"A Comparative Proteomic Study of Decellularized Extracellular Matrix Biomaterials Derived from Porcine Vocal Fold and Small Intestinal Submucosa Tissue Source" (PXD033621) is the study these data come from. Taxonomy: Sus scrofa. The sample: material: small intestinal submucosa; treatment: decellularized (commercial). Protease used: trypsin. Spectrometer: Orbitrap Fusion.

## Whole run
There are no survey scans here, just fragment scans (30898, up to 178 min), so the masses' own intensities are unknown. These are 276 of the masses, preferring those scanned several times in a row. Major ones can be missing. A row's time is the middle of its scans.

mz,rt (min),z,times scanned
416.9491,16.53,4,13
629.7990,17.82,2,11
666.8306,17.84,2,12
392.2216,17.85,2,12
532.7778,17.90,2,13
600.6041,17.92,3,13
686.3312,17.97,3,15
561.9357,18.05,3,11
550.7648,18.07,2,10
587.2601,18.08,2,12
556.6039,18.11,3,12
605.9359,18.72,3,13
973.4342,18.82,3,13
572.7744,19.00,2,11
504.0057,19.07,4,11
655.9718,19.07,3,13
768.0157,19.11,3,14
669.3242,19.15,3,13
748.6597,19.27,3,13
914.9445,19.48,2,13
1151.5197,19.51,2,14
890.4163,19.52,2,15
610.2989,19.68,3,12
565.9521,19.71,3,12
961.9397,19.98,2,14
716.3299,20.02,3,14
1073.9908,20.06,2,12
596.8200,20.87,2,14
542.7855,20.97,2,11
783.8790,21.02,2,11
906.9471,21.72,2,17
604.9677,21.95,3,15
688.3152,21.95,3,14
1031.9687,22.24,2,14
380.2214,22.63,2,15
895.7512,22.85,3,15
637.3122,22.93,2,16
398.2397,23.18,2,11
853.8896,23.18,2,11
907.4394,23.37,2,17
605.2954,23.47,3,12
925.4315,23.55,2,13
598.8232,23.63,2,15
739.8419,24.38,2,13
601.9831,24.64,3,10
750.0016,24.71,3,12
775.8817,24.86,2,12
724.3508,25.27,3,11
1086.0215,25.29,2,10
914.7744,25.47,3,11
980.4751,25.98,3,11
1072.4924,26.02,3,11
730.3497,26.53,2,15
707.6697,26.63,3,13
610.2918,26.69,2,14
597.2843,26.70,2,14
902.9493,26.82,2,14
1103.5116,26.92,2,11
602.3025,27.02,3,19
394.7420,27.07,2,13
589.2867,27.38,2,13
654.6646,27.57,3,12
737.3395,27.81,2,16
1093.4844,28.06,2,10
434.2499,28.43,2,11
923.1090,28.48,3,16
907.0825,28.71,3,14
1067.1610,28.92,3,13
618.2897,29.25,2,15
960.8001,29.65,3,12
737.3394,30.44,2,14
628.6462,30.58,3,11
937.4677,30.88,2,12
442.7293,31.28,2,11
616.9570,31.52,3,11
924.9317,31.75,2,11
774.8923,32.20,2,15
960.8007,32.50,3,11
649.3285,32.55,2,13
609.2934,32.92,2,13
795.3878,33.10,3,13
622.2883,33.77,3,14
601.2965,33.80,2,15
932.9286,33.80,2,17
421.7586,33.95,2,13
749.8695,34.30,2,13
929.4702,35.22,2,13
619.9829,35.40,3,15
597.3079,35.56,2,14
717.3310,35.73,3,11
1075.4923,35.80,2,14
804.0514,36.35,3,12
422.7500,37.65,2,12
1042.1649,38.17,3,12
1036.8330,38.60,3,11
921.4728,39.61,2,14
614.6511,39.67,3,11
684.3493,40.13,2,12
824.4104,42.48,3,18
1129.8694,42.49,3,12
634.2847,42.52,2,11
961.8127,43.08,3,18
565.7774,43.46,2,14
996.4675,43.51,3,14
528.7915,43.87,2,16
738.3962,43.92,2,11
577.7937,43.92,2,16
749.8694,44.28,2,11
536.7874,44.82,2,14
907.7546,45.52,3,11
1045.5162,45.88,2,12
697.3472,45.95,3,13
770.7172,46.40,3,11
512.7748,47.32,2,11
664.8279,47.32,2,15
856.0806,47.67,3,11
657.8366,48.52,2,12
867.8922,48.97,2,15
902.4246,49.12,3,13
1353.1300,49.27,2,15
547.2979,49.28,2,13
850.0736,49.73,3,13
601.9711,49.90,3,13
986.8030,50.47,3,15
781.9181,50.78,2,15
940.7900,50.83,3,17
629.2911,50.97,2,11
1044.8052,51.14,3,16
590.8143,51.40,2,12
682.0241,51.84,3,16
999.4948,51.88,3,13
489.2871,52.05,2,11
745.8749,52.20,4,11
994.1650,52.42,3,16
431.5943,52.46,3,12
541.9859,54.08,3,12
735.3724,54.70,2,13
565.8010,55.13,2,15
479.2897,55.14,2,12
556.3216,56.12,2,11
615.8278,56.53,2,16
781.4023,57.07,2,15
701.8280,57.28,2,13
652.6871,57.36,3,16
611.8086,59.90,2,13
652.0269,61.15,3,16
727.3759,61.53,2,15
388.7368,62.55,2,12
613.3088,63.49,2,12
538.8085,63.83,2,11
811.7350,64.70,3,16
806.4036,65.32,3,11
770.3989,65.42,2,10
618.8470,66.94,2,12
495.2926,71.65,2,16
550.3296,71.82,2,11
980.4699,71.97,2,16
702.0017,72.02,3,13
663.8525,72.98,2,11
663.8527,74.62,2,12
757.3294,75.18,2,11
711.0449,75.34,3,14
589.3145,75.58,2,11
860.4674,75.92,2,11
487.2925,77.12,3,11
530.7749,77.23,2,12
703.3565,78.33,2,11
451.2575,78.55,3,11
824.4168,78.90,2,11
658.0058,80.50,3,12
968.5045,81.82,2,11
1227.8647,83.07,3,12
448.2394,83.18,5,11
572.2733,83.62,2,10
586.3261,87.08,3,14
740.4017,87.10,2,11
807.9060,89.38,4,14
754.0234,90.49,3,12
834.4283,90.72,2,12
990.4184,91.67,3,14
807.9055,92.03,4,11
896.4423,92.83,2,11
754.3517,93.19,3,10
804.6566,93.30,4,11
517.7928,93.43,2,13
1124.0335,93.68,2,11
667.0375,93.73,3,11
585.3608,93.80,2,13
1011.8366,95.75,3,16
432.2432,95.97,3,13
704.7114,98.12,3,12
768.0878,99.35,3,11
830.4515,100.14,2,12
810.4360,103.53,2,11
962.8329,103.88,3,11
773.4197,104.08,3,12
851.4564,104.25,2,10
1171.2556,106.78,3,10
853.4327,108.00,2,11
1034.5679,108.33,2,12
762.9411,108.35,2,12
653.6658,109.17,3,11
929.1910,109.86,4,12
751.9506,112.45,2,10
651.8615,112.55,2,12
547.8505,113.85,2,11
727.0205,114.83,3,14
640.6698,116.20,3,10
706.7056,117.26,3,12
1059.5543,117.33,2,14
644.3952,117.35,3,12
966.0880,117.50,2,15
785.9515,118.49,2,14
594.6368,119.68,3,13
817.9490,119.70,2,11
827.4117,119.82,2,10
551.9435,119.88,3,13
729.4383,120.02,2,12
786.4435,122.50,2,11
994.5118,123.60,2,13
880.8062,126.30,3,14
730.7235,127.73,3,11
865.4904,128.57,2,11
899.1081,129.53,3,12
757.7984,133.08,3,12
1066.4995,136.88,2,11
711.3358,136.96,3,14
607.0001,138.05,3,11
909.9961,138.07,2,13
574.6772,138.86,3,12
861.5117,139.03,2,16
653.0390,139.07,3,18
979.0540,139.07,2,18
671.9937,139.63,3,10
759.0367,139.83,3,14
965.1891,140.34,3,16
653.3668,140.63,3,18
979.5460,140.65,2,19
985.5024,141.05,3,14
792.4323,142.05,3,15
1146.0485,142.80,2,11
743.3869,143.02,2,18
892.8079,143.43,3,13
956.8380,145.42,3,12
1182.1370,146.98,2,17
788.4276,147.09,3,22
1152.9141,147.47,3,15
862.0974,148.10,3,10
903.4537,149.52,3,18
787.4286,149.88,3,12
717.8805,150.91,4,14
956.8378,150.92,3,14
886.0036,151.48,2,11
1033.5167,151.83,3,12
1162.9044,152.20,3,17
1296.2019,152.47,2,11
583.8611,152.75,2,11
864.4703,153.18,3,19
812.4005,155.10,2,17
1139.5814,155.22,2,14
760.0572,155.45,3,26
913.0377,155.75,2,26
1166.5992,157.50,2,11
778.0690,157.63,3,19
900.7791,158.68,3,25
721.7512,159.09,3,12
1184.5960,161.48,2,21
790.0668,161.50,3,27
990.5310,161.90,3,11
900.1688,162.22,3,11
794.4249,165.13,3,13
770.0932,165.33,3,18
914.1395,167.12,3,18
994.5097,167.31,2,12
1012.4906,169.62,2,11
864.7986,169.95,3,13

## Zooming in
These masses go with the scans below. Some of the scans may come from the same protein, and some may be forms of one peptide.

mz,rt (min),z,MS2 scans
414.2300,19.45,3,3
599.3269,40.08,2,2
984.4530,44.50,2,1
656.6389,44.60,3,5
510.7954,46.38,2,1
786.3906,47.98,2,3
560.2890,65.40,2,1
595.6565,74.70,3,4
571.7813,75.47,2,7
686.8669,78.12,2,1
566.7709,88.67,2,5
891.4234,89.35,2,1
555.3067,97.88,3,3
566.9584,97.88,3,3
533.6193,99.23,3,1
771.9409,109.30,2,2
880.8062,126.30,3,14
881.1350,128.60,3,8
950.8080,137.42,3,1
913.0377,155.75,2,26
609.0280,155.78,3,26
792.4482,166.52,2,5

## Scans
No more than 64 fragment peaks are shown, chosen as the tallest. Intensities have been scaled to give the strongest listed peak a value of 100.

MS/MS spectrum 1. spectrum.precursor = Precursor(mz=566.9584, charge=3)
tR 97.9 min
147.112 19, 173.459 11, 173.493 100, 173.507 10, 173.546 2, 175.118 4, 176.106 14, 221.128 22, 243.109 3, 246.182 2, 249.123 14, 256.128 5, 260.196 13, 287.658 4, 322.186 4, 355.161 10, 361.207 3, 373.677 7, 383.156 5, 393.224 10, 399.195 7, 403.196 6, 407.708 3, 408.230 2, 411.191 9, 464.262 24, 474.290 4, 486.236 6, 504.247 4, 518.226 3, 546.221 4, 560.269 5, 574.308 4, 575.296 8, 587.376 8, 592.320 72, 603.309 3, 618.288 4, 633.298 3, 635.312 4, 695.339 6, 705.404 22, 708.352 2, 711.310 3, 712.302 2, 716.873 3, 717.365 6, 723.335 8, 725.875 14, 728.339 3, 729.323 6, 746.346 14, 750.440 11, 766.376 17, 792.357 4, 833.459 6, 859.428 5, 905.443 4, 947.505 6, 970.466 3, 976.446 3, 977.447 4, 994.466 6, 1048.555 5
What each peak is: 592.320 -> y5; 464.262 -> y4; 705.404 -> y6; 221.128 -> a2; 249.123 -> b2; 725.875 -> y13(2+); 393.224 -> y3; 575.296 -> y5-NH3; 486.236 -> b5-H2O; 833.459 -> y7; 994.466 -> b9; 717.365 -> y13-NH3(2+); 403.196 -> b4; 947.505 -> y8; 1048.555 -> y9; 256.128 -> internal TPG; 322.186 -> y2; 618.288 -> internal PGTFTN; 504.247 -> b5; 175.118 -> y1; 977.447 -> b9-NH3; 633.298 -> b6-H2O; 716.873 -> y13-H2O(2+); 976.446 -> b9-H2O; 243.109 -> internal NQ
Shortlist:
1. FTPGTFTNQIQAAFR (99%)
Source protein: Small ribosomal subunit protein uS2 (RPSA, Q4GWZ2)

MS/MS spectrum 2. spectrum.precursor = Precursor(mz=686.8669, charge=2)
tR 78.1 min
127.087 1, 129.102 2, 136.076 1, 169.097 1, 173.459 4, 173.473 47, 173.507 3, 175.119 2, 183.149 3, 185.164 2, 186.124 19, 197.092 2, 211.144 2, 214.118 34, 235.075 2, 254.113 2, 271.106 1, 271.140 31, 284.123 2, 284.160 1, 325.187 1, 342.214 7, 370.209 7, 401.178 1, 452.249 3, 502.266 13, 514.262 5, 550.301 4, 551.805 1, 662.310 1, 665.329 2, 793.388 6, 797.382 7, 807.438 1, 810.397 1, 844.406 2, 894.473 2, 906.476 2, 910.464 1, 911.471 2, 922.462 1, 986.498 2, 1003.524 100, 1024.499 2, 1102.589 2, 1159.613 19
What each peak is: 1003.524 -> y8; 214.118 -> b2; 271.140 -> b3; 186.124 -> a2; 1159.613 -> y10; 502.266 -> y8(2+); 370.209 -> b4; 342.214 -> a4; 793.388 -> y6; 550.301 -> y4; 183.149 -> internal PL-CO; 665.329 -> y5; 906.476 -> y7; 1102.589 -> y9; 175.119 -> y1; 254.113 -> b3-NH3; 197.092 -> b2-NH3; 986.498 -> y8-NH3; 211.144 -> internal PL; 551.805 -> y9(2+)
Shortlist:
1. NVGVPLQDLM[Dioxidation]VR (90%)
Source protein: Aspartyl aminopeptidase (DNPEP, A0A8D2C657)

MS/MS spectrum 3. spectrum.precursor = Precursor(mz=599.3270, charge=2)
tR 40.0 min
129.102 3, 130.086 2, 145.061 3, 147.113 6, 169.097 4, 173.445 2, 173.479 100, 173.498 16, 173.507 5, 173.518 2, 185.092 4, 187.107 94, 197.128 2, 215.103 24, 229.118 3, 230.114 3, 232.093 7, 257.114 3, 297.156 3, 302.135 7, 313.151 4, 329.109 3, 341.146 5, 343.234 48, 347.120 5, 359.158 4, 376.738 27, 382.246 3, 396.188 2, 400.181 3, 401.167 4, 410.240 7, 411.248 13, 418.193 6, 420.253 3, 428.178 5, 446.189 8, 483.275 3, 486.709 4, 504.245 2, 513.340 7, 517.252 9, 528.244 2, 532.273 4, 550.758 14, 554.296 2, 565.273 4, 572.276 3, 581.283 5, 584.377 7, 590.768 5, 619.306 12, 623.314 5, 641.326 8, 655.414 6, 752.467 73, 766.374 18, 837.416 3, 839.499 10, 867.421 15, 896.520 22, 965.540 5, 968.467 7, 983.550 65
What each peak is: 187.107 -> a2; 752.467 -> y8; 983.550 -> y11; 343.234 -> y3; 376.738 -> y8(2+); 215.103 -> b2; 896.520 -> y10; 411.248 -> y9-H2O(2+); 839.499 -> y9; 446.189 -> b5; 584.377 -> y6; 302.135 -> b3; 513.340 -> y5; 232.093 -> internal SGS; 410.240 -> internal PAAGI; 147.113 -> y1; 655.414 -> y7; 418.193 -> a5; 341.146 -> b4-H2O; 965.540 -> y11-H2O; 428.178 -> b5-H2O; 185.092 -> internal SP; 313.151 -> internal GSPA; 359.158 -> b4; 169.097 -> internal PA; 483.275 -> y11-H2O(2+); 837.416 -> b10-H2O; 297.156 -> internal PAAG; 420.253 -> y9(2+); 129.102 -> y1-H2O; 145.061 -> internal SG; 130.086 -> y1-NH3; 197.128 -> internal PV
Shortlist:
1. DVSGSPAAGIPVK (99%)
Source protein: C4a anaphylatoxin (A0A8D1JAI8)

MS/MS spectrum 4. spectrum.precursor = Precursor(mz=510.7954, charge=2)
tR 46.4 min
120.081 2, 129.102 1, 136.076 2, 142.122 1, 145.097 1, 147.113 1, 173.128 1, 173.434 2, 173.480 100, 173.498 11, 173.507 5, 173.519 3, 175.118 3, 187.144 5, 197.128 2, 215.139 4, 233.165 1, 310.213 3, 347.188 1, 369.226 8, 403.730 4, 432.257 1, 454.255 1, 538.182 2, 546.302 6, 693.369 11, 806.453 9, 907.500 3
What each peak is: 693.369 -> y5; 806.453 -> y6; 546.302 -> y4; 187.144 -> a2; 215.139 -> b2; 403.730 -> y6(2+); 907.500 -> y7; 175.118 -> y1; 310.213 -> b3-H2O; 120.081 -> imm. F; 197.128 -> b2-H2O; 432.257 -> y3; 347.188 -> y5(2+); 454.255 -> y7(2+)
Shortlist:
1. LTLFNAK[Carboxymethyl]R (75%)
Source protein: Mimecan (OGN, A0A8D0X3E2), if the peptide is right

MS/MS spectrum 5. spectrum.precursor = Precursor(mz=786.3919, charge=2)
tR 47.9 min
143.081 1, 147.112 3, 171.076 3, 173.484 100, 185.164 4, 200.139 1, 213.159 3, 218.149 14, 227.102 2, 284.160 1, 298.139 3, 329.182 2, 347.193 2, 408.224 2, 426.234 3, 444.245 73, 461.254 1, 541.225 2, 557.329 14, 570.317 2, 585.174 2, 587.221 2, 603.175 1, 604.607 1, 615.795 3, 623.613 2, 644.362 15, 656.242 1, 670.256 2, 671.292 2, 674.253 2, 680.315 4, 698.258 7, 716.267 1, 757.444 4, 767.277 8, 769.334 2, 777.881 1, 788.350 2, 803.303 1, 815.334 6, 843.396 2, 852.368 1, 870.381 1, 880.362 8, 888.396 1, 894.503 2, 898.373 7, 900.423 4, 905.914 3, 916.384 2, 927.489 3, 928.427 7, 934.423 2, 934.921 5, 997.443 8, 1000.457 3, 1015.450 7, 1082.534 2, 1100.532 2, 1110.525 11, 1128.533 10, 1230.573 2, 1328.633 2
What each peak is: 444.245 -> y4; 644.362 -> y6; 218.149 -> y2; 557.329 -> y5; 1110.525 -> b10-H2O; 1128.533 -> b10; 997.443 -> b9-H2O; 928.427 -> b8; 1015.450 -> b9; 815.334 -> b7; 185.164 -> a2; 680.315 -> y12(2+); 757.444 -> y7; 900.423 -> a8; 147.112 -> y1; 298.139 -> internal PEA; 615.795 -> y11(2+); 213.159 -> b2; 426.234 -> y4-H2O; 894.503 -> y8; 1230.573 -> y11; 347.193 -> y3; 227.102 -> internal PE; 1100.532 -> a10; 329.182 -> y3-H2O; 200.139 -> y2-H2O; 777.881 -> precursor-NH3(2+)
Shortlist:
1. LVEGQC[Trioxidation]HISLPEAK (85%)
Source protein: C4a anaphylatoxin (A0A8D1JAI8)

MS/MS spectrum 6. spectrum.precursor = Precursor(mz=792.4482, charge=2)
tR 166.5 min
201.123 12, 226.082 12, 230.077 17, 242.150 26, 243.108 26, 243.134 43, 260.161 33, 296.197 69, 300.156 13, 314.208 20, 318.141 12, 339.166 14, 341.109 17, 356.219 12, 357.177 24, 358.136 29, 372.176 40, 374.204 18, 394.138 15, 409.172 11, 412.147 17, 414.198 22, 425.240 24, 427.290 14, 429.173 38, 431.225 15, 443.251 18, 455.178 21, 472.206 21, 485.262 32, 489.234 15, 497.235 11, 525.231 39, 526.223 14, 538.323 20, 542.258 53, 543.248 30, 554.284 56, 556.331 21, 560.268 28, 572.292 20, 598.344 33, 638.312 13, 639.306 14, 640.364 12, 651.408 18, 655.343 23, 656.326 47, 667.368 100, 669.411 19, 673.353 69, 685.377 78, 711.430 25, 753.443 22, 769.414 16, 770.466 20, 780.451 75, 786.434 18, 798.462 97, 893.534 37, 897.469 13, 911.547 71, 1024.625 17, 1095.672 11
What each peak is: 667.368 -> b6-H2O; 798.462 -> b7; 685.377 -> b6; 780.451 -> b7-H2O; 911.547 -> b8; 673.353 -> y6; 296.197 -> b3-H2O; 542.258 -> y5-H2O; 656.326 -> y6-NH3; 243.134 -> y2-NH3; 372.176 -> internal LEE; 429.173 -> internal ADNQ; 893.534 -> b8-H2O; 260.161 -> y2; 485.262 -> internal LLEE; 543.248 -> y5-NH3; 358.136 -> internal DNQ; 560.268 -> y5; 243.108 -> internal NQ; 242.150 -> y2-H2O; 357.177 -> y3-NH3; 655.343 -> y6-H2O; 414.198 -> internal LADN; 472.206 -> y4-NH3; 556.331 -> b5; 314.208 -> b3; 538.323 -> b5-H2O; 770.466 -> a7; 443.251 -> internal SLLE; 374.204 -> y3; 786.434 -> y7; 230.077 -> internal DN; 1024.625 -> b9; 769.414 -> y7-NH3; 489.234 -> y4; 427.290 -> b4; 300.156 -> internal LAD; 201.123 -> b2; 356.219 -> internal LLE; 1095.672 -> b10
Shortlist:
1. LSLLEELILADNQL (99%)
Source protein: Mimecan (OGN, A0A8D0X3E2)

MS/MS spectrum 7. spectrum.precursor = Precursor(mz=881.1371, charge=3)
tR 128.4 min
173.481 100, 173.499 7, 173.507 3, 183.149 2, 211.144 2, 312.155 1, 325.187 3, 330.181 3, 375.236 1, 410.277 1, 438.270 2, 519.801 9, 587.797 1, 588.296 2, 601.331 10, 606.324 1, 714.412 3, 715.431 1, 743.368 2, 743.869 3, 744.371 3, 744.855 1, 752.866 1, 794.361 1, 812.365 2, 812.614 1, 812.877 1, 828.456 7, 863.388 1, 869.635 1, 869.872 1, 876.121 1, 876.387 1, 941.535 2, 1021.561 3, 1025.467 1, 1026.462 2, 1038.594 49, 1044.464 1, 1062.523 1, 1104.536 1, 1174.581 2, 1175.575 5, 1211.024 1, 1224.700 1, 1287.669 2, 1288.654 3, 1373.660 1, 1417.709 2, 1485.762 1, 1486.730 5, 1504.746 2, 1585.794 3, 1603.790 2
What each peak is: 1038.594 -> y9; 601.331 -> y5; 519.801 -> y9(2+); 828.456 -> y7; 1175.575 -> b10; 1486.730 -> b13-H2O; 325.187 -> internal PLN; 1288.654 -> b11; 1585.794 -> b14-H2O; 714.412 -> y6; 744.371 -> b13-NH3(2+); 330.181 -> b3-H2O; 1021.561 -> y9-NH3; 743.869 -> b13-H2O(2+); 941.535 -> y8; 1417.709 -> b12; 183.149 -> internal PL-CO; 1504.746 -> b13; 438.270 -> internal PLNL; 588.296 -> b10(2+); 1603.790 -> b14; 211.144 -> internal PL; 375.236 -> y3; 1224.700 -> y11; 606.324 -> b5-H2O; 1104.536 -> b9; 752.866 -> b13(2+)
Shortlist:
1. LSFLYLDHN[Deamidated]ALESVPLNLPESLR (90%)
Source protein: Mimecan (OGN, A0A8D0X3E2)

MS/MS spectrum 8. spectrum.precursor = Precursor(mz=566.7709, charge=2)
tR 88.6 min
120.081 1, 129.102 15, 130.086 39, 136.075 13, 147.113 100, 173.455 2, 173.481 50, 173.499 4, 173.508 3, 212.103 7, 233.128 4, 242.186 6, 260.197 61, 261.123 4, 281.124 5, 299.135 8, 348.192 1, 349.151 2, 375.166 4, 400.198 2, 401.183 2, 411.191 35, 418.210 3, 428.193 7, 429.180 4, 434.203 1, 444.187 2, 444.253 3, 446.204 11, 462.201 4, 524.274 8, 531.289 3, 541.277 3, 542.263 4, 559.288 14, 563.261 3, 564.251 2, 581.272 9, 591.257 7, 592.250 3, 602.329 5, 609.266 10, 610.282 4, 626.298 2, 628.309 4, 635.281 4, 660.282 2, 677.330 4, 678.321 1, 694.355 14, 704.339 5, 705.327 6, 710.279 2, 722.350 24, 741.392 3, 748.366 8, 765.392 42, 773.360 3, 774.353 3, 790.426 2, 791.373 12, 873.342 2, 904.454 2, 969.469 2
What each peak is: 147.113 -> y1; 260.197 -> y2; 130.086 -> y1-NH3; 411.191 -> y3; 722.350 -> b6; 129.102 -> y1-H2O; 559.288 -> internal PNSFI; 694.355 -> a6; 136.075 -> imm. Y; 446.204 -> internal PNSF; 609.266 -> b5; 581.272 -> a5; 299.135 -> internal PNS; 524.274 -> y4; 212.103 -> internal PN; 591.257 -> b5-H2O; 705.327 -> b6-NH3; 242.186 -> y2-H2O; 281.124 -> internal PNS-H2O; 704.339 -> b6-H2O; 233.128 -> a2; 261.123 -> b2; 462.201 -> b4; 375.166 -> b3; 444.187 -> b4-H2O; 349.151 -> internal NSF; 969.469 -> y8; 710.279 -> internal PNSFIC[Trioxidation]; 873.342 -> b7; 434.203 -> a4; 348.192 -> internal SFI; 120.081 -> imm. F
Shortlist:
1. YPNSFIC[Trioxidation]LK (90%)
Source protein: Mimecan (OGN, A0A8D0X3E2)

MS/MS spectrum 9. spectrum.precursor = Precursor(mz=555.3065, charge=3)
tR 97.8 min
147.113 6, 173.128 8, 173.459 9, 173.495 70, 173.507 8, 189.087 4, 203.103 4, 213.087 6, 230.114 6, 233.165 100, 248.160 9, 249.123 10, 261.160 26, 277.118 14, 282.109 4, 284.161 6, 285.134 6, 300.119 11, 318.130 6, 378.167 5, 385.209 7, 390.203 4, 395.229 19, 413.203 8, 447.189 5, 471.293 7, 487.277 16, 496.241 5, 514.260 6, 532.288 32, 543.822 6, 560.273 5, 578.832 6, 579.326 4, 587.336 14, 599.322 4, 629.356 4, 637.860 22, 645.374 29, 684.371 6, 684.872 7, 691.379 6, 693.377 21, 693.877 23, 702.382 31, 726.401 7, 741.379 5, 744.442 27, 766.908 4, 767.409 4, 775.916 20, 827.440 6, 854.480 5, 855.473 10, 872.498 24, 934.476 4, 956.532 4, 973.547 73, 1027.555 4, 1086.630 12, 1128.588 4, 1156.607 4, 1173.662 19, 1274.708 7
What each peak is: 233.165 -> a2; 973.547 -> y8; 532.288 -> y4; 702.382 -> y12(2+); 645.374 -> y5; 744.442 -> y6; 261.160 -> b2; 872.498 -> y7; 693.877 -> y12-H2O(2+) iso1; 637.860 -> y11(2+); 693.377 -> y12-H2O(2+); 775.916 -> y13(2+); 395.229 -> y3; 1173.662 -> y10; 487.277 -> y8(2+); 587.336 -> y10(2+); 277.118 -> internal FE; 1086.630 -> y9; 300.119 -> internal ETS-H2O; 249.123 -> internal FT; 855.473 -> y7-NH3; 248.160 -> y2; 1274.708 -> y11; 147.113 -> y1; 285.134 -> internal HF; 543.822 -> y9(2+); 230.114 -> internal TQ; 318.130 -> internal ETS; 378.167 -> internal FET; 560.273 -> b5-H2O; 767.409 -> y13-NH3(2+); 766.908 -> y13-H2O(2+); 189.087 -> internal TS; 390.203 -> b3
Shortlist:
1. LFETSITQVLHFTK (99%)
Source protein: C4a anaphylatoxin (A0A8D1JAI8)

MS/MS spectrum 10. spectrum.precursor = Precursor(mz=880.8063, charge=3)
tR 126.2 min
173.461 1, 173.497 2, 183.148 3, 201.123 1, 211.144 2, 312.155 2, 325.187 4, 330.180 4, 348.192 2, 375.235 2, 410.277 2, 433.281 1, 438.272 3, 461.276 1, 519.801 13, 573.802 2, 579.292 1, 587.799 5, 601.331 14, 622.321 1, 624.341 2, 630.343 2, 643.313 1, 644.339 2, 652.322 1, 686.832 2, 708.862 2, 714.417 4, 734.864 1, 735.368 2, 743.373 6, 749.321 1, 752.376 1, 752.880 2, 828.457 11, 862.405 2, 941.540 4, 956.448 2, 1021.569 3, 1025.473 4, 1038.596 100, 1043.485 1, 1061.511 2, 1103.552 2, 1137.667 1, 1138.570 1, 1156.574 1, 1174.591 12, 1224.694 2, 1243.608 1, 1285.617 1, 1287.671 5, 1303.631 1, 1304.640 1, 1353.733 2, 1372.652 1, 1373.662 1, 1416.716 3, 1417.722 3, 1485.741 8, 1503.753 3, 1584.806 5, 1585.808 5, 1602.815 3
Relative to scan 7, the neutral mass is about 0.99 Da lighter. Recurring here: that scan's y3, y5, y6, y7, y8, y9, y9(2+) and y11. Shifted by that mass, divided by the ion's charge: scan 7's b9 to 1103.552, b10 to 1174.591, b10(2+) to 587.799, b11 to 1287.671, b12 to 1416.716.
What each peak is: 1038.596 -> y9; 601.331 -> y5; 519.801 -> y9(2+); 1174.591 -> b10; 828.457 -> y7; 1485.741 -> b13-H2O; 743.373 -> b13-H2O(2+); 1287.671 -> b11; 587.799 -> b10(2+); 1585.808 -> b14-H2O iso1; 1584.806 -> b14-H2O; 325.187 -> internal PLN; 941.540 -> y8; 330.180 -> b3-H2O; 714.417 -> y6; 183.148 -> internal PL-CO; 1021.569 -> y9-NH3; 1602.815 -> b14; 438.272 -> internal PLNL; 1417.722 -> b12 iso1; 1503.753 -> b13; 1416.716 -> b12; 644.339 -> b11(2+); 1224.694 -> y11; 348.192 -> b3; 211.144 -> internal PL; 1103.552 -> b9; 708.862 -> b12(2+); 1353.733 -> y12; 624.341 -> b5; 375.235 -> y3; 752.880 -> b13(2+) iso1; 752.376 -> b13(2+); 1156.574 -> b10-H2O; 461.276 -> b4; 433.281 -> a4; 1137.667 -> y10; 201.123 -> b2
Shortlist:
1. LSFLYLDHNALESVPLNLPESLR (99%)
Source protein: Mimecan (OGN, A0A8D0X3E2)

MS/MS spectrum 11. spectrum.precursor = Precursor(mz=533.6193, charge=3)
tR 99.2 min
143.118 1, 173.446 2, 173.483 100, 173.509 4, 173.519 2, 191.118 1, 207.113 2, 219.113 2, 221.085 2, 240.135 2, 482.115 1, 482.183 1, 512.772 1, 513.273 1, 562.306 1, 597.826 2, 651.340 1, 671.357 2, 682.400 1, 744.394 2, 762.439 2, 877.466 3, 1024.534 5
What each peak is: 1024.534 -> y9; 877.466 -> y8; 671.357 -> y12(2+); 762.439 -> y7; 597.826 -> y11(2+); 240.135 -> b3-H2O; 562.306 -> y10(2+); 513.273 -> y9(2+) iso1; 512.772 -> y9(2+)
Shortlist:
1. GSIFAVFDSIESAKK (90%)
Source protein: Kelch like family member 23 (SSB, A0A8D1RS28)

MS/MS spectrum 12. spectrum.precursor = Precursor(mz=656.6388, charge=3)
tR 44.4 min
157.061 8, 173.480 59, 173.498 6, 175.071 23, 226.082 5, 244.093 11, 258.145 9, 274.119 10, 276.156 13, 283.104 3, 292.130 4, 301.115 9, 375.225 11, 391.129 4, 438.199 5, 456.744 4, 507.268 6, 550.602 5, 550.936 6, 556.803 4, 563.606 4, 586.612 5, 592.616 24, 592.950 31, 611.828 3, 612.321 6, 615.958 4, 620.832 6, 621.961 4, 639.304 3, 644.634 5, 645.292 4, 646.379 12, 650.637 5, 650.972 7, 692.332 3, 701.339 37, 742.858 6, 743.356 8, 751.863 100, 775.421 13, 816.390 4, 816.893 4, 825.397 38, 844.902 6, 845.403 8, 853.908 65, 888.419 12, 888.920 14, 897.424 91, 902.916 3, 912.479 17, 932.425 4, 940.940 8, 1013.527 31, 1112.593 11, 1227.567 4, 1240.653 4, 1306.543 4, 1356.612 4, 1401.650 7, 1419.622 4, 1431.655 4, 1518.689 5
What each peak is: 751.863 -> y13(2+); 897.424 -> y16(2+); 853.908 -> y15(2+); 825.397 -> y14(2+); 701.339 -> y12(2+); 1013.527 -> y9; 175.071 -> b2; 912.479 -> y8; 888.920 -> y16-H2O(2+) iso1; 276.156 -> y2; 775.421 -> y7; 888.419 -> y16-H2O(2+); 646.379 -> y6; 244.093 -> b3-H2O; 1112.593 -> y10; 375.225 -> y3; 274.119 -> internal SGF-H2O; 258.145 -> y2-H2O; 301.115 -> b4-H2O; 940.940 -> y17(2+); 157.061 -> b2-H2O; 845.403 -> y15-NH3(2+); 743.356 -> y13-NH3(2+); 650.972 -> precursor-H2O(3+) iso1; 612.321 -> y11-NH3(2+); 742.858 -> y13-H2O(2+); 620.832 -> y11(2+); 844.902 -> y15-H2O(2+); 507.268 -> y9(2+); 650.637 -> precursor-H2O(3+); 292.130 -> internal SGF; 456.744 -> y8(2+); 816.893 -> y14-H2O(2+) iso1; 1240.653 -> y11; 391.129 -> internal TC[Carboxymethyl]Q; 932.425 -> y17-NH3(2+); 556.803 -> y10(2+); 816.390 -> y14-H2O(2+); 692.332 -> y12-H2O(2+); 611.828 -> y11-H2O(2+)
Shortlist:
1. SSSGFTC[Carboxymethyl]QVTHEGTIVEK (99%)
Source protein: Ig lambda chain C region (P01846)

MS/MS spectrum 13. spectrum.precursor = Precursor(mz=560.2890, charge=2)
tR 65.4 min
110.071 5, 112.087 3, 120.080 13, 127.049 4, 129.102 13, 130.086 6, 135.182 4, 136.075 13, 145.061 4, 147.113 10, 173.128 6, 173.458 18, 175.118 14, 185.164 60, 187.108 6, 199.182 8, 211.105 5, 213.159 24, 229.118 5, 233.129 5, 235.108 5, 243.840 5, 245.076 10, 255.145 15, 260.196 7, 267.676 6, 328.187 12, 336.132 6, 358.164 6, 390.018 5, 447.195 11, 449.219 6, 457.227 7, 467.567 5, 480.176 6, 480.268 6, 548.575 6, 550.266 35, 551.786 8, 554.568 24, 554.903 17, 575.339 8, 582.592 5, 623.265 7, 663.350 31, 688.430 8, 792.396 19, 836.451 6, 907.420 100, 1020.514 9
What each peak is: 907.420 -> y7; 185.164 -> a2; 550.266 -> y4; 663.350 -> y5; 213.159 -> b2; 792.396 -> y6; 175.118 -> y1; 328.187 -> b3; 245.076 -> internal DE; 1020.514 -> y8; 551.786 -> precursor-NH3(2+); 457.227 -> b4; 336.132 -> y2; 358.164 -> internal LDE; 449.219 -> y3; 229.118 -> internal LD; 112.087 -> imm. R-NH3
Shortlist:
1. VLDELTLC[Carboxymethyl]R (50%)
2. VLDEITLC[Carboxymethyl]R (50%)
I/L variants: identical fragment masses.
Source protein: IF rod domain-containing protein (A0A4X1UBF6)

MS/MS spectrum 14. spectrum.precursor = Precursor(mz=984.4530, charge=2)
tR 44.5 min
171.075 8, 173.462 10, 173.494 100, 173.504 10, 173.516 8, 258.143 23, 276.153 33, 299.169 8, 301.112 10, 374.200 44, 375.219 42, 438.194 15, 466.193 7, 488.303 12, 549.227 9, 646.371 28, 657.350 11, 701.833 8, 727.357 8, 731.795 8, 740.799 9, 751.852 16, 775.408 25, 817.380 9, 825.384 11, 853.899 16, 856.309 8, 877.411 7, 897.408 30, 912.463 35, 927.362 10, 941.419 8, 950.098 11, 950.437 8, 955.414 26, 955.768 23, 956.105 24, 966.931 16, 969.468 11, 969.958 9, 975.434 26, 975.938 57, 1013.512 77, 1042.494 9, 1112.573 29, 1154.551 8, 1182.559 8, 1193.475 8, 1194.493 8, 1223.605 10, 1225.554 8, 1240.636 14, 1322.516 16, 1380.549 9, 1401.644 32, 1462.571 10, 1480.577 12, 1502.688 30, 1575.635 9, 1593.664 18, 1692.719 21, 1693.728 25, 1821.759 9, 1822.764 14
The same neutral mass as scan 12, in a different charge state and at about the same time. The peaks in common include scan 12's y8, y9, y10, y11, y13(2+), y14(2+), y15(2+) and y16(2+).
What each peak is: 1013.512 -> y9; 975.938 -> precursor-NH3(2+); 375.219 -> y3; 912.463 -> y8; 276.153 -> y2; 1401.644 -> y12; 1502.688 -> y13; 897.408 -> y16(2+); 1112.573 -> y10; 646.371 -> y6; 975.434 -> precursor-H2O(2+); 1693.728 -> b16 iso1; 775.408 -> y7; 258.143 -> y2-H2O; 1692.719 -> b16; 1593.664 -> b15; 853.899 -> y15(2+); 751.852 -> y13(2+); 1322.516 -> b12; 438.194 -> a5; 1240.636 -> y11; 1822.764 -> b17 iso1; 1480.577 -> b14; 488.303 -> y4; 825.384 -> y14(2+); 301.112 -> b4-H2O; 1223.605 -> y11-NH3; 1462.571 -> b14-H2O; 740.799 -> b14(2+); 1821.759 -> b17; 549.227 -> b6-H2O; 1575.635 -> b15-H2O; 1193.475 -> b11; 731.795 -> b14-H2O(2+); 856.309 -> b8; 466.193 -> b5
Shortlist:
1. SSSGFTC[Carboxymethyl]QVTHEGTIVEK (99%)
Source protein: Ig lambda chain C region (P01846)

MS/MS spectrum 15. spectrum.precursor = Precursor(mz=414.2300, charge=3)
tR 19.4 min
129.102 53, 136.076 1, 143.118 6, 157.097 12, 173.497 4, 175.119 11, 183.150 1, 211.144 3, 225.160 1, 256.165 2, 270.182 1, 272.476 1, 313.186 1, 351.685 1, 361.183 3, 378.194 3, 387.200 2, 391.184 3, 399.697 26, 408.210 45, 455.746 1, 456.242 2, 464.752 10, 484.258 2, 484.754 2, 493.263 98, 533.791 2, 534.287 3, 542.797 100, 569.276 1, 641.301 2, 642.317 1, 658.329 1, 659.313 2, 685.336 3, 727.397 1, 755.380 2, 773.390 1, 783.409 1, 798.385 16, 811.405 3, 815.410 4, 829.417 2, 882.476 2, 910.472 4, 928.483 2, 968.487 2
What each peak is: no assignments
Shortlist: no peptide assigned

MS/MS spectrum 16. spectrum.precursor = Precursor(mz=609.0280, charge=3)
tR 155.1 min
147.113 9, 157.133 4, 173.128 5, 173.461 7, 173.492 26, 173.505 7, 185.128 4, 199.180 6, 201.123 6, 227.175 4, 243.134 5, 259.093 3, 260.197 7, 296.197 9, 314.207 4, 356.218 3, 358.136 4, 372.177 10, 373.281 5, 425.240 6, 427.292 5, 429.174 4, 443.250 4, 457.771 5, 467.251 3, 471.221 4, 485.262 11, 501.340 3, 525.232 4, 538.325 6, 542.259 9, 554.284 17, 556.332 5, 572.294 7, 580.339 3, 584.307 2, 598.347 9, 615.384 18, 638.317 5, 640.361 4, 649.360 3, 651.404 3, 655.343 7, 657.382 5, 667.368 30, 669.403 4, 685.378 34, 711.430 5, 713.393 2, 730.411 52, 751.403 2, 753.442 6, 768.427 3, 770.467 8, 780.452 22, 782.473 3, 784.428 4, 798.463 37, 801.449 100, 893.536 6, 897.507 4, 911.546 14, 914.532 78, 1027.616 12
Relative to scan 6, the neutral mass is about 241.18 Da heavier. Recurring here: scan 6's b2, b3, b4, b5, b6, b7 and b8. Moved by the same mass: that scan's y2 to 501.340 (y4 here), y3 to 615.384 (y5 here), y4 to 730.411 (y6 here), y5 to 801.449 (y7 here), y6 to 914.532 (y8 here).
What each peak is: 801.449 -> y7; 914.532 -> y8; 730.411 -> y6; 798.463 -> b7; 685.378 -> b6; 667.368 -> b6-H2O; 780.452 -> b7-H2O; 615.384 -> y5; 911.546 -> b8; 1027.616 -> y9; 485.262 -> internal LLEE; 372.177 -> internal LEE; 296.197 -> b3-H2O; 147.113 -> y1; 770.467 -> a7; 260.197 -> y2; 199.180 -> internal LL-CO; 538.325 -> b5-H2O; 893.536 -> b8-H2O; 201.123 -> b2; 457.771 -> y8(2+); 373.281 -> y3; 173.128 -> a2; 556.332 -> b5; 657.382 -> a6; 427.292 -> b4; 243.134 -> internal LE; 157.133 -> internal LA-CO; 471.221 -> internal DNQL; 429.174 -> internal ADNQ; 227.175 -> internal LL; 314.207 -> b3; 185.128 -> internal LA; 443.250 -> internal SLLE; 784.428 -> y7-NH3; 358.136 -> internal DNQ; 897.507 -> y8-NH3; 259.093 -> internal EE; 501.340 -> y4; 356.218 -> internal LLE
Shortlist:
1. LSLLEELILADNQLLK (99%)
Source protein: Mimecan (OGN, A0A8D0X3E2)

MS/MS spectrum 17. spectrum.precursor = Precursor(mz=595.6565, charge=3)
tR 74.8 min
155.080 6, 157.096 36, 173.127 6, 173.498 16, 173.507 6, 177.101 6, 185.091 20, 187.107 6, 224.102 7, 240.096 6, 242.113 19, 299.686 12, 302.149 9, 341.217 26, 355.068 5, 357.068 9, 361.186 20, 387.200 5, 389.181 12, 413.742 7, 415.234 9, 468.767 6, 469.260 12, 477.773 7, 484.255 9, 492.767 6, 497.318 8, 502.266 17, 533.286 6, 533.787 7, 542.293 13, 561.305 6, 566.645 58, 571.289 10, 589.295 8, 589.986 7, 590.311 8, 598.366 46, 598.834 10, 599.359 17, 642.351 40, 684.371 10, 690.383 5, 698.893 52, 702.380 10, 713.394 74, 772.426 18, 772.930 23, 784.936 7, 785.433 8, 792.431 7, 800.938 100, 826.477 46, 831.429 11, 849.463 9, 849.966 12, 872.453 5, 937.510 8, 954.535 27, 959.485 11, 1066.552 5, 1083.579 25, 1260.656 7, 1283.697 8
What each peak is: 800.938 -> y14(2+); 713.394 -> y6; 566.645 -> y15(3+); 698.893 -> y12(2+); 826.477 -> y7; 598.366 -> y5; 642.351 -> y11(2+); 157.096 -> a2; 954.535 -> y8; 341.217 -> y3; 1083.579 -> y9; 772.930 -> y13(2+) iso1; 185.091 -> b2; 361.186 -> a4; 242.113 -> b3; 772.426 -> y13(2+); 502.266 -> b5; 542.293 -> y9(2+); 469.260 -> y8-NH3(2+); 389.181 -> b4; 299.686 -> y5(2+); 849.966 -> y15(2+) iso1; 831.429 -> b8; 959.485 -> b9; 684.371 -> b7-H2O; 571.289 -> b6-H2O; 702.380 -> b7; 598.834 -> y10(2+); 484.255 -> b5-H2O; 302.149 -> internal PGF; 849.463 -> y15(2+); 415.234 -> internal PGFL; 589.295 -> b6; 937.510 -> y8-NH3; 497.318 -> y4; 1283.697 -> y11; 413.742 -> y7(2+); 792.431 -> y14-NH3(2+); 533.787 -> y9-H2O(2+) iso1; 224.102 -> b3-H2O; 477.773 -> y8(2+); 533.286 -> y9-H2O(2+); 468.767 -> y8-H2O(2+); 155.080 -> internal PG; 561.305 -> a6; 690.383 -> y12-NH3(2+); 1066.552 -> y9-NH3
Shortlist:
1. SPGFLSIEQLDTRPPK (99%)
Source protein: C4a anaphylatoxin (A0A8D1JAI8)

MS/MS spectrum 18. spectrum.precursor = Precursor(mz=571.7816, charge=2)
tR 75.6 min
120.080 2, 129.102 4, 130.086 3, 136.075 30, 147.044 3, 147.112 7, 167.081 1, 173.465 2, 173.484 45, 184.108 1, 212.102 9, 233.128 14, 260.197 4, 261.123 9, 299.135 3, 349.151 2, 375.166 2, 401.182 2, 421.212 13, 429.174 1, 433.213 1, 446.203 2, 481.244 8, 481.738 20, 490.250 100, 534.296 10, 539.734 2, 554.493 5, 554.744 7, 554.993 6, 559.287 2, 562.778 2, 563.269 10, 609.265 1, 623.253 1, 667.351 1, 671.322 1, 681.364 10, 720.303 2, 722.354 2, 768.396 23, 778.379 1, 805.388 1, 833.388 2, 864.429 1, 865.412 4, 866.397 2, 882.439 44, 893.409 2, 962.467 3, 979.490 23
Relative to scan 8, the neutral mass is about 10.02 Da heavier. Shared peaks include that scan's b2, b3, b5, b6, y1 and y2. Shifted by that mass: that scan's y3 to 421.212, y4 to 534.296, y8 to 979.490.
What each peak is: 490.250 -> y8(2+); 882.439 -> y7; 136.075 -> imm. Y; 768.396 -> y6; 979.490 -> y8; 481.738 -> y8-NH3(2+); 233.128 -> a2; 421.212 -> y3; 681.364 -> y5; 563.269 -> precursor-NH3(2+); 534.296 -> y4; 261.123 -> b2; 212.102 -> internal PN; 481.244 -> y8-H2O(2+); 147.112 -> y1; 260.197 -> y2; 129.102 -> y1-H2O; 865.412 -> y7-NH3; 130.086 -> y1-NH3; 962.467 -> y8-NH3; 299.135 -> internal PNS; 375.166 -> b3; 559.287 -> internal PNSFI; 446.203 -> internal PNSF; 349.151 -> internal NSF; 722.354 -> b6; 562.778 -> precursor-H2O(2+); 120.080 -> imm. F; 720.303 -> internal PNSFIC[Carboxymethyl]; 184.108 -> internal PN-CO; 433.213 -> y7-NH3(2+); 864.429 -> y7-H2O; 609.265 -> b5
Shortlist:
1. YPNSFIC[Carboxymethyl]LK (99%)
Source protein: Mimecan (OGN, A0A8D0X3E2)

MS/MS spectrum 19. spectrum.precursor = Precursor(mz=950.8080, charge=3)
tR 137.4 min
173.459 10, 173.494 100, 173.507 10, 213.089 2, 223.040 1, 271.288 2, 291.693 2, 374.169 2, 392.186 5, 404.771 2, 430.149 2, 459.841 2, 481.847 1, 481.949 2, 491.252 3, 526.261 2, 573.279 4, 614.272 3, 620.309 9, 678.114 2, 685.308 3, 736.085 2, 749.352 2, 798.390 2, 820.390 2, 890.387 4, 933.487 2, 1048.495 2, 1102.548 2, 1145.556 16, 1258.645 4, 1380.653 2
What each peak is: 1145.556 -> y10; 620.309 -> y5; 392.186 -> b3; 573.279 -> y10(2+); 1258.645 -> y11; 491.252 -> b4; 933.487 -> y8; 749.352 -> y6; 820.390 -> y7; 374.169 -> b3-H2O; 1048.495 -> y9; 1380.653 -> b12
Shortlist:
1. EVYVPSSIFQDDLVIPDIAEPGTW[Dioxidation]K (35%)
Source protein: C4a anaphylatoxin (A0A8D1JAI8), if the peptide is right

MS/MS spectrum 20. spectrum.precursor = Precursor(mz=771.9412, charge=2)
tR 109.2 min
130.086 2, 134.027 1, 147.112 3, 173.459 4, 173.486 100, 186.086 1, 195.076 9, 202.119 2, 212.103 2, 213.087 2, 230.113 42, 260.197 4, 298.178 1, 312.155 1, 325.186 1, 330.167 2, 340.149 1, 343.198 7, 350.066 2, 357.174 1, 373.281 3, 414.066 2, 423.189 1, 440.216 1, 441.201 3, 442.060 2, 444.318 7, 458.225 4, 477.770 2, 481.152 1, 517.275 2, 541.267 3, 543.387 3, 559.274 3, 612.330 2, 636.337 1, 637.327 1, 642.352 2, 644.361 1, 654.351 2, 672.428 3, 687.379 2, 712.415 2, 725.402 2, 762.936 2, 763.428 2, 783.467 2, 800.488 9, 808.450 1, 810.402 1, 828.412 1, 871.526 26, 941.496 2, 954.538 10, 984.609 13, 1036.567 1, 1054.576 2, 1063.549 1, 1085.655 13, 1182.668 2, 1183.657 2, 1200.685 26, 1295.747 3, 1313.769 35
What each peak is: 230.113 -> b2; 1313.769 -> y12; 871.526 -> y8; 1200.685 -> y11; 1085.655 -> y10; 984.609 -> y9; 800.488 -> y7; 343.198 -> b3; 444.318 -> y4; 458.225 -> b4; 260.197 -> y2; 1295.747 -> y12-H2O; 543.387 -> y5; 672.428 -> y6; 559.274 -> b5; 373.281 -> y3; 441.201 -> b4-NH3; 541.267 -> b5-H2O; 147.112 -> y1; 212.103 -> b2-H2O; 712.415 -> y13-H2O(2+); 654.351 -> b6-H2O; 763.428 -> precursor-NH3(2+); 202.119 -> a2; 1182.668 -> y11-H2O; 783.467 -> y7-NH3; 330.167 -> internal LDT; 762.936 -> precursor-H2O(2+); 1183.657 -> y11-NH3; 130.086 -> y1-NH3; 213.087 -> b2-NH3; 312.155 -> internal LDT-H2O; 357.174 -> internal QLD; 440.216 -> b4-H2O; 325.186 -> b3-H2O
Shortlist:
1. TQLDTLAQEVALLK (99%)
Source protein: C-type lectin domain family 3 member B (CLEC3B, A0A4X1TEJ3)

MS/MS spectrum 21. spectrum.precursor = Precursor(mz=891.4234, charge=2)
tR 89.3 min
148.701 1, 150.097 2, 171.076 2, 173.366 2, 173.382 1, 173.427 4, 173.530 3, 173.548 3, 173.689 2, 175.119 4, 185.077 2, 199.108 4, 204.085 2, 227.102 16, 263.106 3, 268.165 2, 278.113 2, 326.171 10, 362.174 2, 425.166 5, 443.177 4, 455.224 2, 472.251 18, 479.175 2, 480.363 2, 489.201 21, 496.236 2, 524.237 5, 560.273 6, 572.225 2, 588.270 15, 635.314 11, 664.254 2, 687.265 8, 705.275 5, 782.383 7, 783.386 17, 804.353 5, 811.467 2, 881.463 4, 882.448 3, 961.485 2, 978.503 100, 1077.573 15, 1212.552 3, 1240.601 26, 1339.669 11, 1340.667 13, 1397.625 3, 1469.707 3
What each peak is: 978.503 -> y8; 1240.601 -> y10; 489.201 -> internal PEVM[Dioxidation]; 472.251 -> y4; 783.386 -> y13(2+); 227.102 -> internal PE; 588.270 -> internal PEVM[Dioxidation]V; 1077.573 -> y9; 1340.667 -> y11 iso1; 1339.669 -> y11; 635.314 -> y5; 326.171 -> internal PEV; 687.265 -> b6-H2O; 782.383 -> y6; 425.166 -> b4-H2O; 524.237 -> b5-H2O; 705.275 -> b6; 199.108 -> internal PE-CO; 175.119 -> y1; 443.177 -> b4; 263.106 -> internal VM[Dioxidation]; 362.174 -> internal VM[Dioxidation]V; 961.485 -> y8-NH3; 455.224 -> y4-NH3
Shortlist:
1. ESPEVM[Dioxidation]VPVFYPAER (90%)
Source protein: Cell surface glycoprotein MUC18 (MCAM, A0A8D0R2S8)

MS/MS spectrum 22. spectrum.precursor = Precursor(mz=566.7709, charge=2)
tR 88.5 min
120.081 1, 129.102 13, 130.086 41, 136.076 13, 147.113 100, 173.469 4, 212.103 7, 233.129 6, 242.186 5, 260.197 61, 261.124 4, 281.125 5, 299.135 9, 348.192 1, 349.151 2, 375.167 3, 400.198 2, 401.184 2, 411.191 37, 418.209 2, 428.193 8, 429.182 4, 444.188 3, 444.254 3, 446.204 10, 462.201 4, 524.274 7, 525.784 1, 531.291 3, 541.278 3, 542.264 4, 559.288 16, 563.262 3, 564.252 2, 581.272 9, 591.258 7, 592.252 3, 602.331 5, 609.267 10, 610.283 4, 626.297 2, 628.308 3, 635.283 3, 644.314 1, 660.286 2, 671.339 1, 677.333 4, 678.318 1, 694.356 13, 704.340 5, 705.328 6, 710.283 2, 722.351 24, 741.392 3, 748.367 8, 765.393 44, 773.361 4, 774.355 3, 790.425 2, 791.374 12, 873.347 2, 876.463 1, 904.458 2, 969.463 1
The same precursor as scan 8 and at about the same time. Recurring here: that scan's b5, b6, b7, y1, y2, y3, y4 and y8.
What each peak is: 147.113 -> y1; 260.197 -> y2; 130.086 -> y1-NH3; 411.191 -> y3; 722.351 -> b6; 559.288 -> internal PNSFI; 694.356 -> a6; 129.102 -> y1-H2O; 136.076 -> imm. Y; 446.204 -> internal PNSF; 609.267 -> b5; 581.272 -> a5; 299.135 -> internal PNS; 212.103 -> internal PN; 591.258 -> b5-H2O; 524.274 -> y4; 705.328 -> b6-NH3; 233.129 -> a2; 242.186 -> y2-H2O; 281.125 -> internal PNS-H2O; 704.340 -> b6-H2O; 261.124 -> b2; 462.201 -> b4; 375.167 -> b3; 444.188 -> b4-H2O; 349.151 -> internal NSF; 873.347 -> b7; 710.283 -> internal PNSFIC[Trioxidation]; 671.339 -> y5; 348.192 -> internal SFI; 969.463 -> y8; 120.081 -> imm. F
Shortlist:
1. YPNSFIC[Trioxidation]LK (90%)
Source protein: Mimecan (OGN, A0A8D0X3E2)

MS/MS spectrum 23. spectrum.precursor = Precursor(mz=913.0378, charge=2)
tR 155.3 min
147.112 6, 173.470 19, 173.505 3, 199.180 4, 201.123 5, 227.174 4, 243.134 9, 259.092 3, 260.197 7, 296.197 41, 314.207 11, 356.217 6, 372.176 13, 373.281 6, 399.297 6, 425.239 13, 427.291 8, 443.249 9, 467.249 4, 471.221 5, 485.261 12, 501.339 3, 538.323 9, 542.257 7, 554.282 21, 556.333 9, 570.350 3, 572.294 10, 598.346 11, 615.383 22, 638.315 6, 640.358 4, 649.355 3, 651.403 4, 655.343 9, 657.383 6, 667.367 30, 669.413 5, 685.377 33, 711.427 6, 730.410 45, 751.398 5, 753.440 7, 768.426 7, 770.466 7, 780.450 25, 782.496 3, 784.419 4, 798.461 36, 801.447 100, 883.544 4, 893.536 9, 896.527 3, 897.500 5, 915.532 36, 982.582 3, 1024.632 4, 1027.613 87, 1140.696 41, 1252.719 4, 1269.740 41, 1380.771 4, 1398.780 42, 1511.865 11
The same neutral mass as scan 16, at another charge and at about the same time. Shared peaks include scan 16's y1, y2, y3, y4, y5, y6, y7 and y9.
What each peak is: 801.447 -> y7; 1027.613 -> y9; 730.410 -> y6; 1398.780 -> y12; 296.197 -> b3-H2O; 1140.696 -> y10; 1269.740 -> y11; 798.461 -> b7; 685.377 -> b6; 667.367 -> b6-H2O; 780.450 -> b7-H2O; 615.383 -> y5; 372.176 -> internal LEE; 485.261 -> internal LLEE; 314.207 -> b3; 1511.865 -> y13; 443.249 -> internal SLLE; 893.536 -> b8-H2O; 243.134 -> internal LE; 556.333 -> b5; 538.323 -> b5-H2O; 427.291 -> b4; 770.466 -> a7; 260.197 -> y2; 399.297 -> a4; 147.112 -> y1; 356.217 -> internal LLE; 657.383 -> a6; 373.281 -> y3; 471.221 -> internal DNQL; 897.500 -> y8-NH3; 201.123 -> b2; 1024.632 -> b9; 1380.771 -> y12-H2O; 1252.719 -> y11-NH3; 227.174 -> internal LL; 784.419 -> y7-NH3; 199.180 -> internal LL-CO; 259.092 -> internal EE; 501.339 -> y4; 896.527 -> y8-H2O
Shortlist:
1. LSLLEELILADNQLLK (99%)
Source protein: Mimecan (OGN, A0A8D0X3E2)

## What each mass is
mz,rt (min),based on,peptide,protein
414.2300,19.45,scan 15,not assigned,-
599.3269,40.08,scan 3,DVSGSPAAGIPVK,C4a anaphylatoxin (A0A8D1JAI8)
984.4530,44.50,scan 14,SSSGFTC[Carboxymethyl]QVTHEGTIVEK,Ig lambda chain C region (P01846)
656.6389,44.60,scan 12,SSSGFTC[Carboxymethyl]QVTHEGTIVEK,Ig lambda chain C region (P01846)
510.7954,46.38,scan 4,LTLFNAK[Carboxymethyl]R (uncertain),"OGN, if the peptide is right"
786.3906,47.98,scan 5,LVEGQC[Trioxidation]HISLPEAK,C4a anaphylatoxin (A0A8D1JAI8)
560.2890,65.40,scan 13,VLDELTLC[Carboxymethyl]R (I or L uncertain),IF rod domain-containing protein (A0A4X1UBF6)
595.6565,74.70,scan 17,SPGFLSIEQLDTRPPK,C4a anaphylatoxin (A0A8D1JAI8)
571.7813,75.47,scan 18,YPNSFIC[Carboxymethyl]LK,OGN
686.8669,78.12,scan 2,NVGVPLQDLM[Dioxidation]VR,DNPEP
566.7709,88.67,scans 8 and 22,YPNSFIC[Trioxidation]LK,OGN
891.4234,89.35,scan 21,ESPEVM[Dioxidation]VPVFYPAER,MCAM
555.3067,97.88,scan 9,LFETSITQVLHFTK,C4a anaphylatoxin (A0A8D1JAI8)
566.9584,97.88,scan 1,FTPGTFTNQIQAAFR,RPSA
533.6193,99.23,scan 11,GSIFAVFDSIESAKK,SSB
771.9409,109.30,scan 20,TQLDTLAQEVALLK,CLEC3B
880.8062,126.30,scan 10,LSFLYLDHNALESVPLNLPESLR,OGN
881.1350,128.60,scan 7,LSFLYLDHN[Deamidated]ALESVPLNLPESLR,OGN
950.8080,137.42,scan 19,EVYVPSSIFQDDLVIPDIAEPGTW[Dioxidation]K (only a guess),"C4a anaphylatoxin (A0A8D1JAI8), if the peptide is right"
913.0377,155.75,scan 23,LSLLEELILADNQLLK,OGN
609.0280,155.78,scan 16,LSLLEELILADNQLLK,OGN
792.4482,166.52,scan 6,LSLLEELILADNQL,OGN

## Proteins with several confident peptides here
- Scans 3, 5, 9 and 17: 4 peptides of C4a anaphylatoxin (A0A8D1JAI8). These scans cover residues 305-318, 392-404, 468-483 and 1689-1702 of its 1791 residues. Scan 19 may belong here too.
- Scans 6, 7, 8, 10, 16, 18, 22 and 23: 4 peptides of Mimecan (OGN, A0A8D0X3E2). These scans cover residues 166-181, 215-237 and 282-290 of its 298 residues. Scan 4 may belong here too.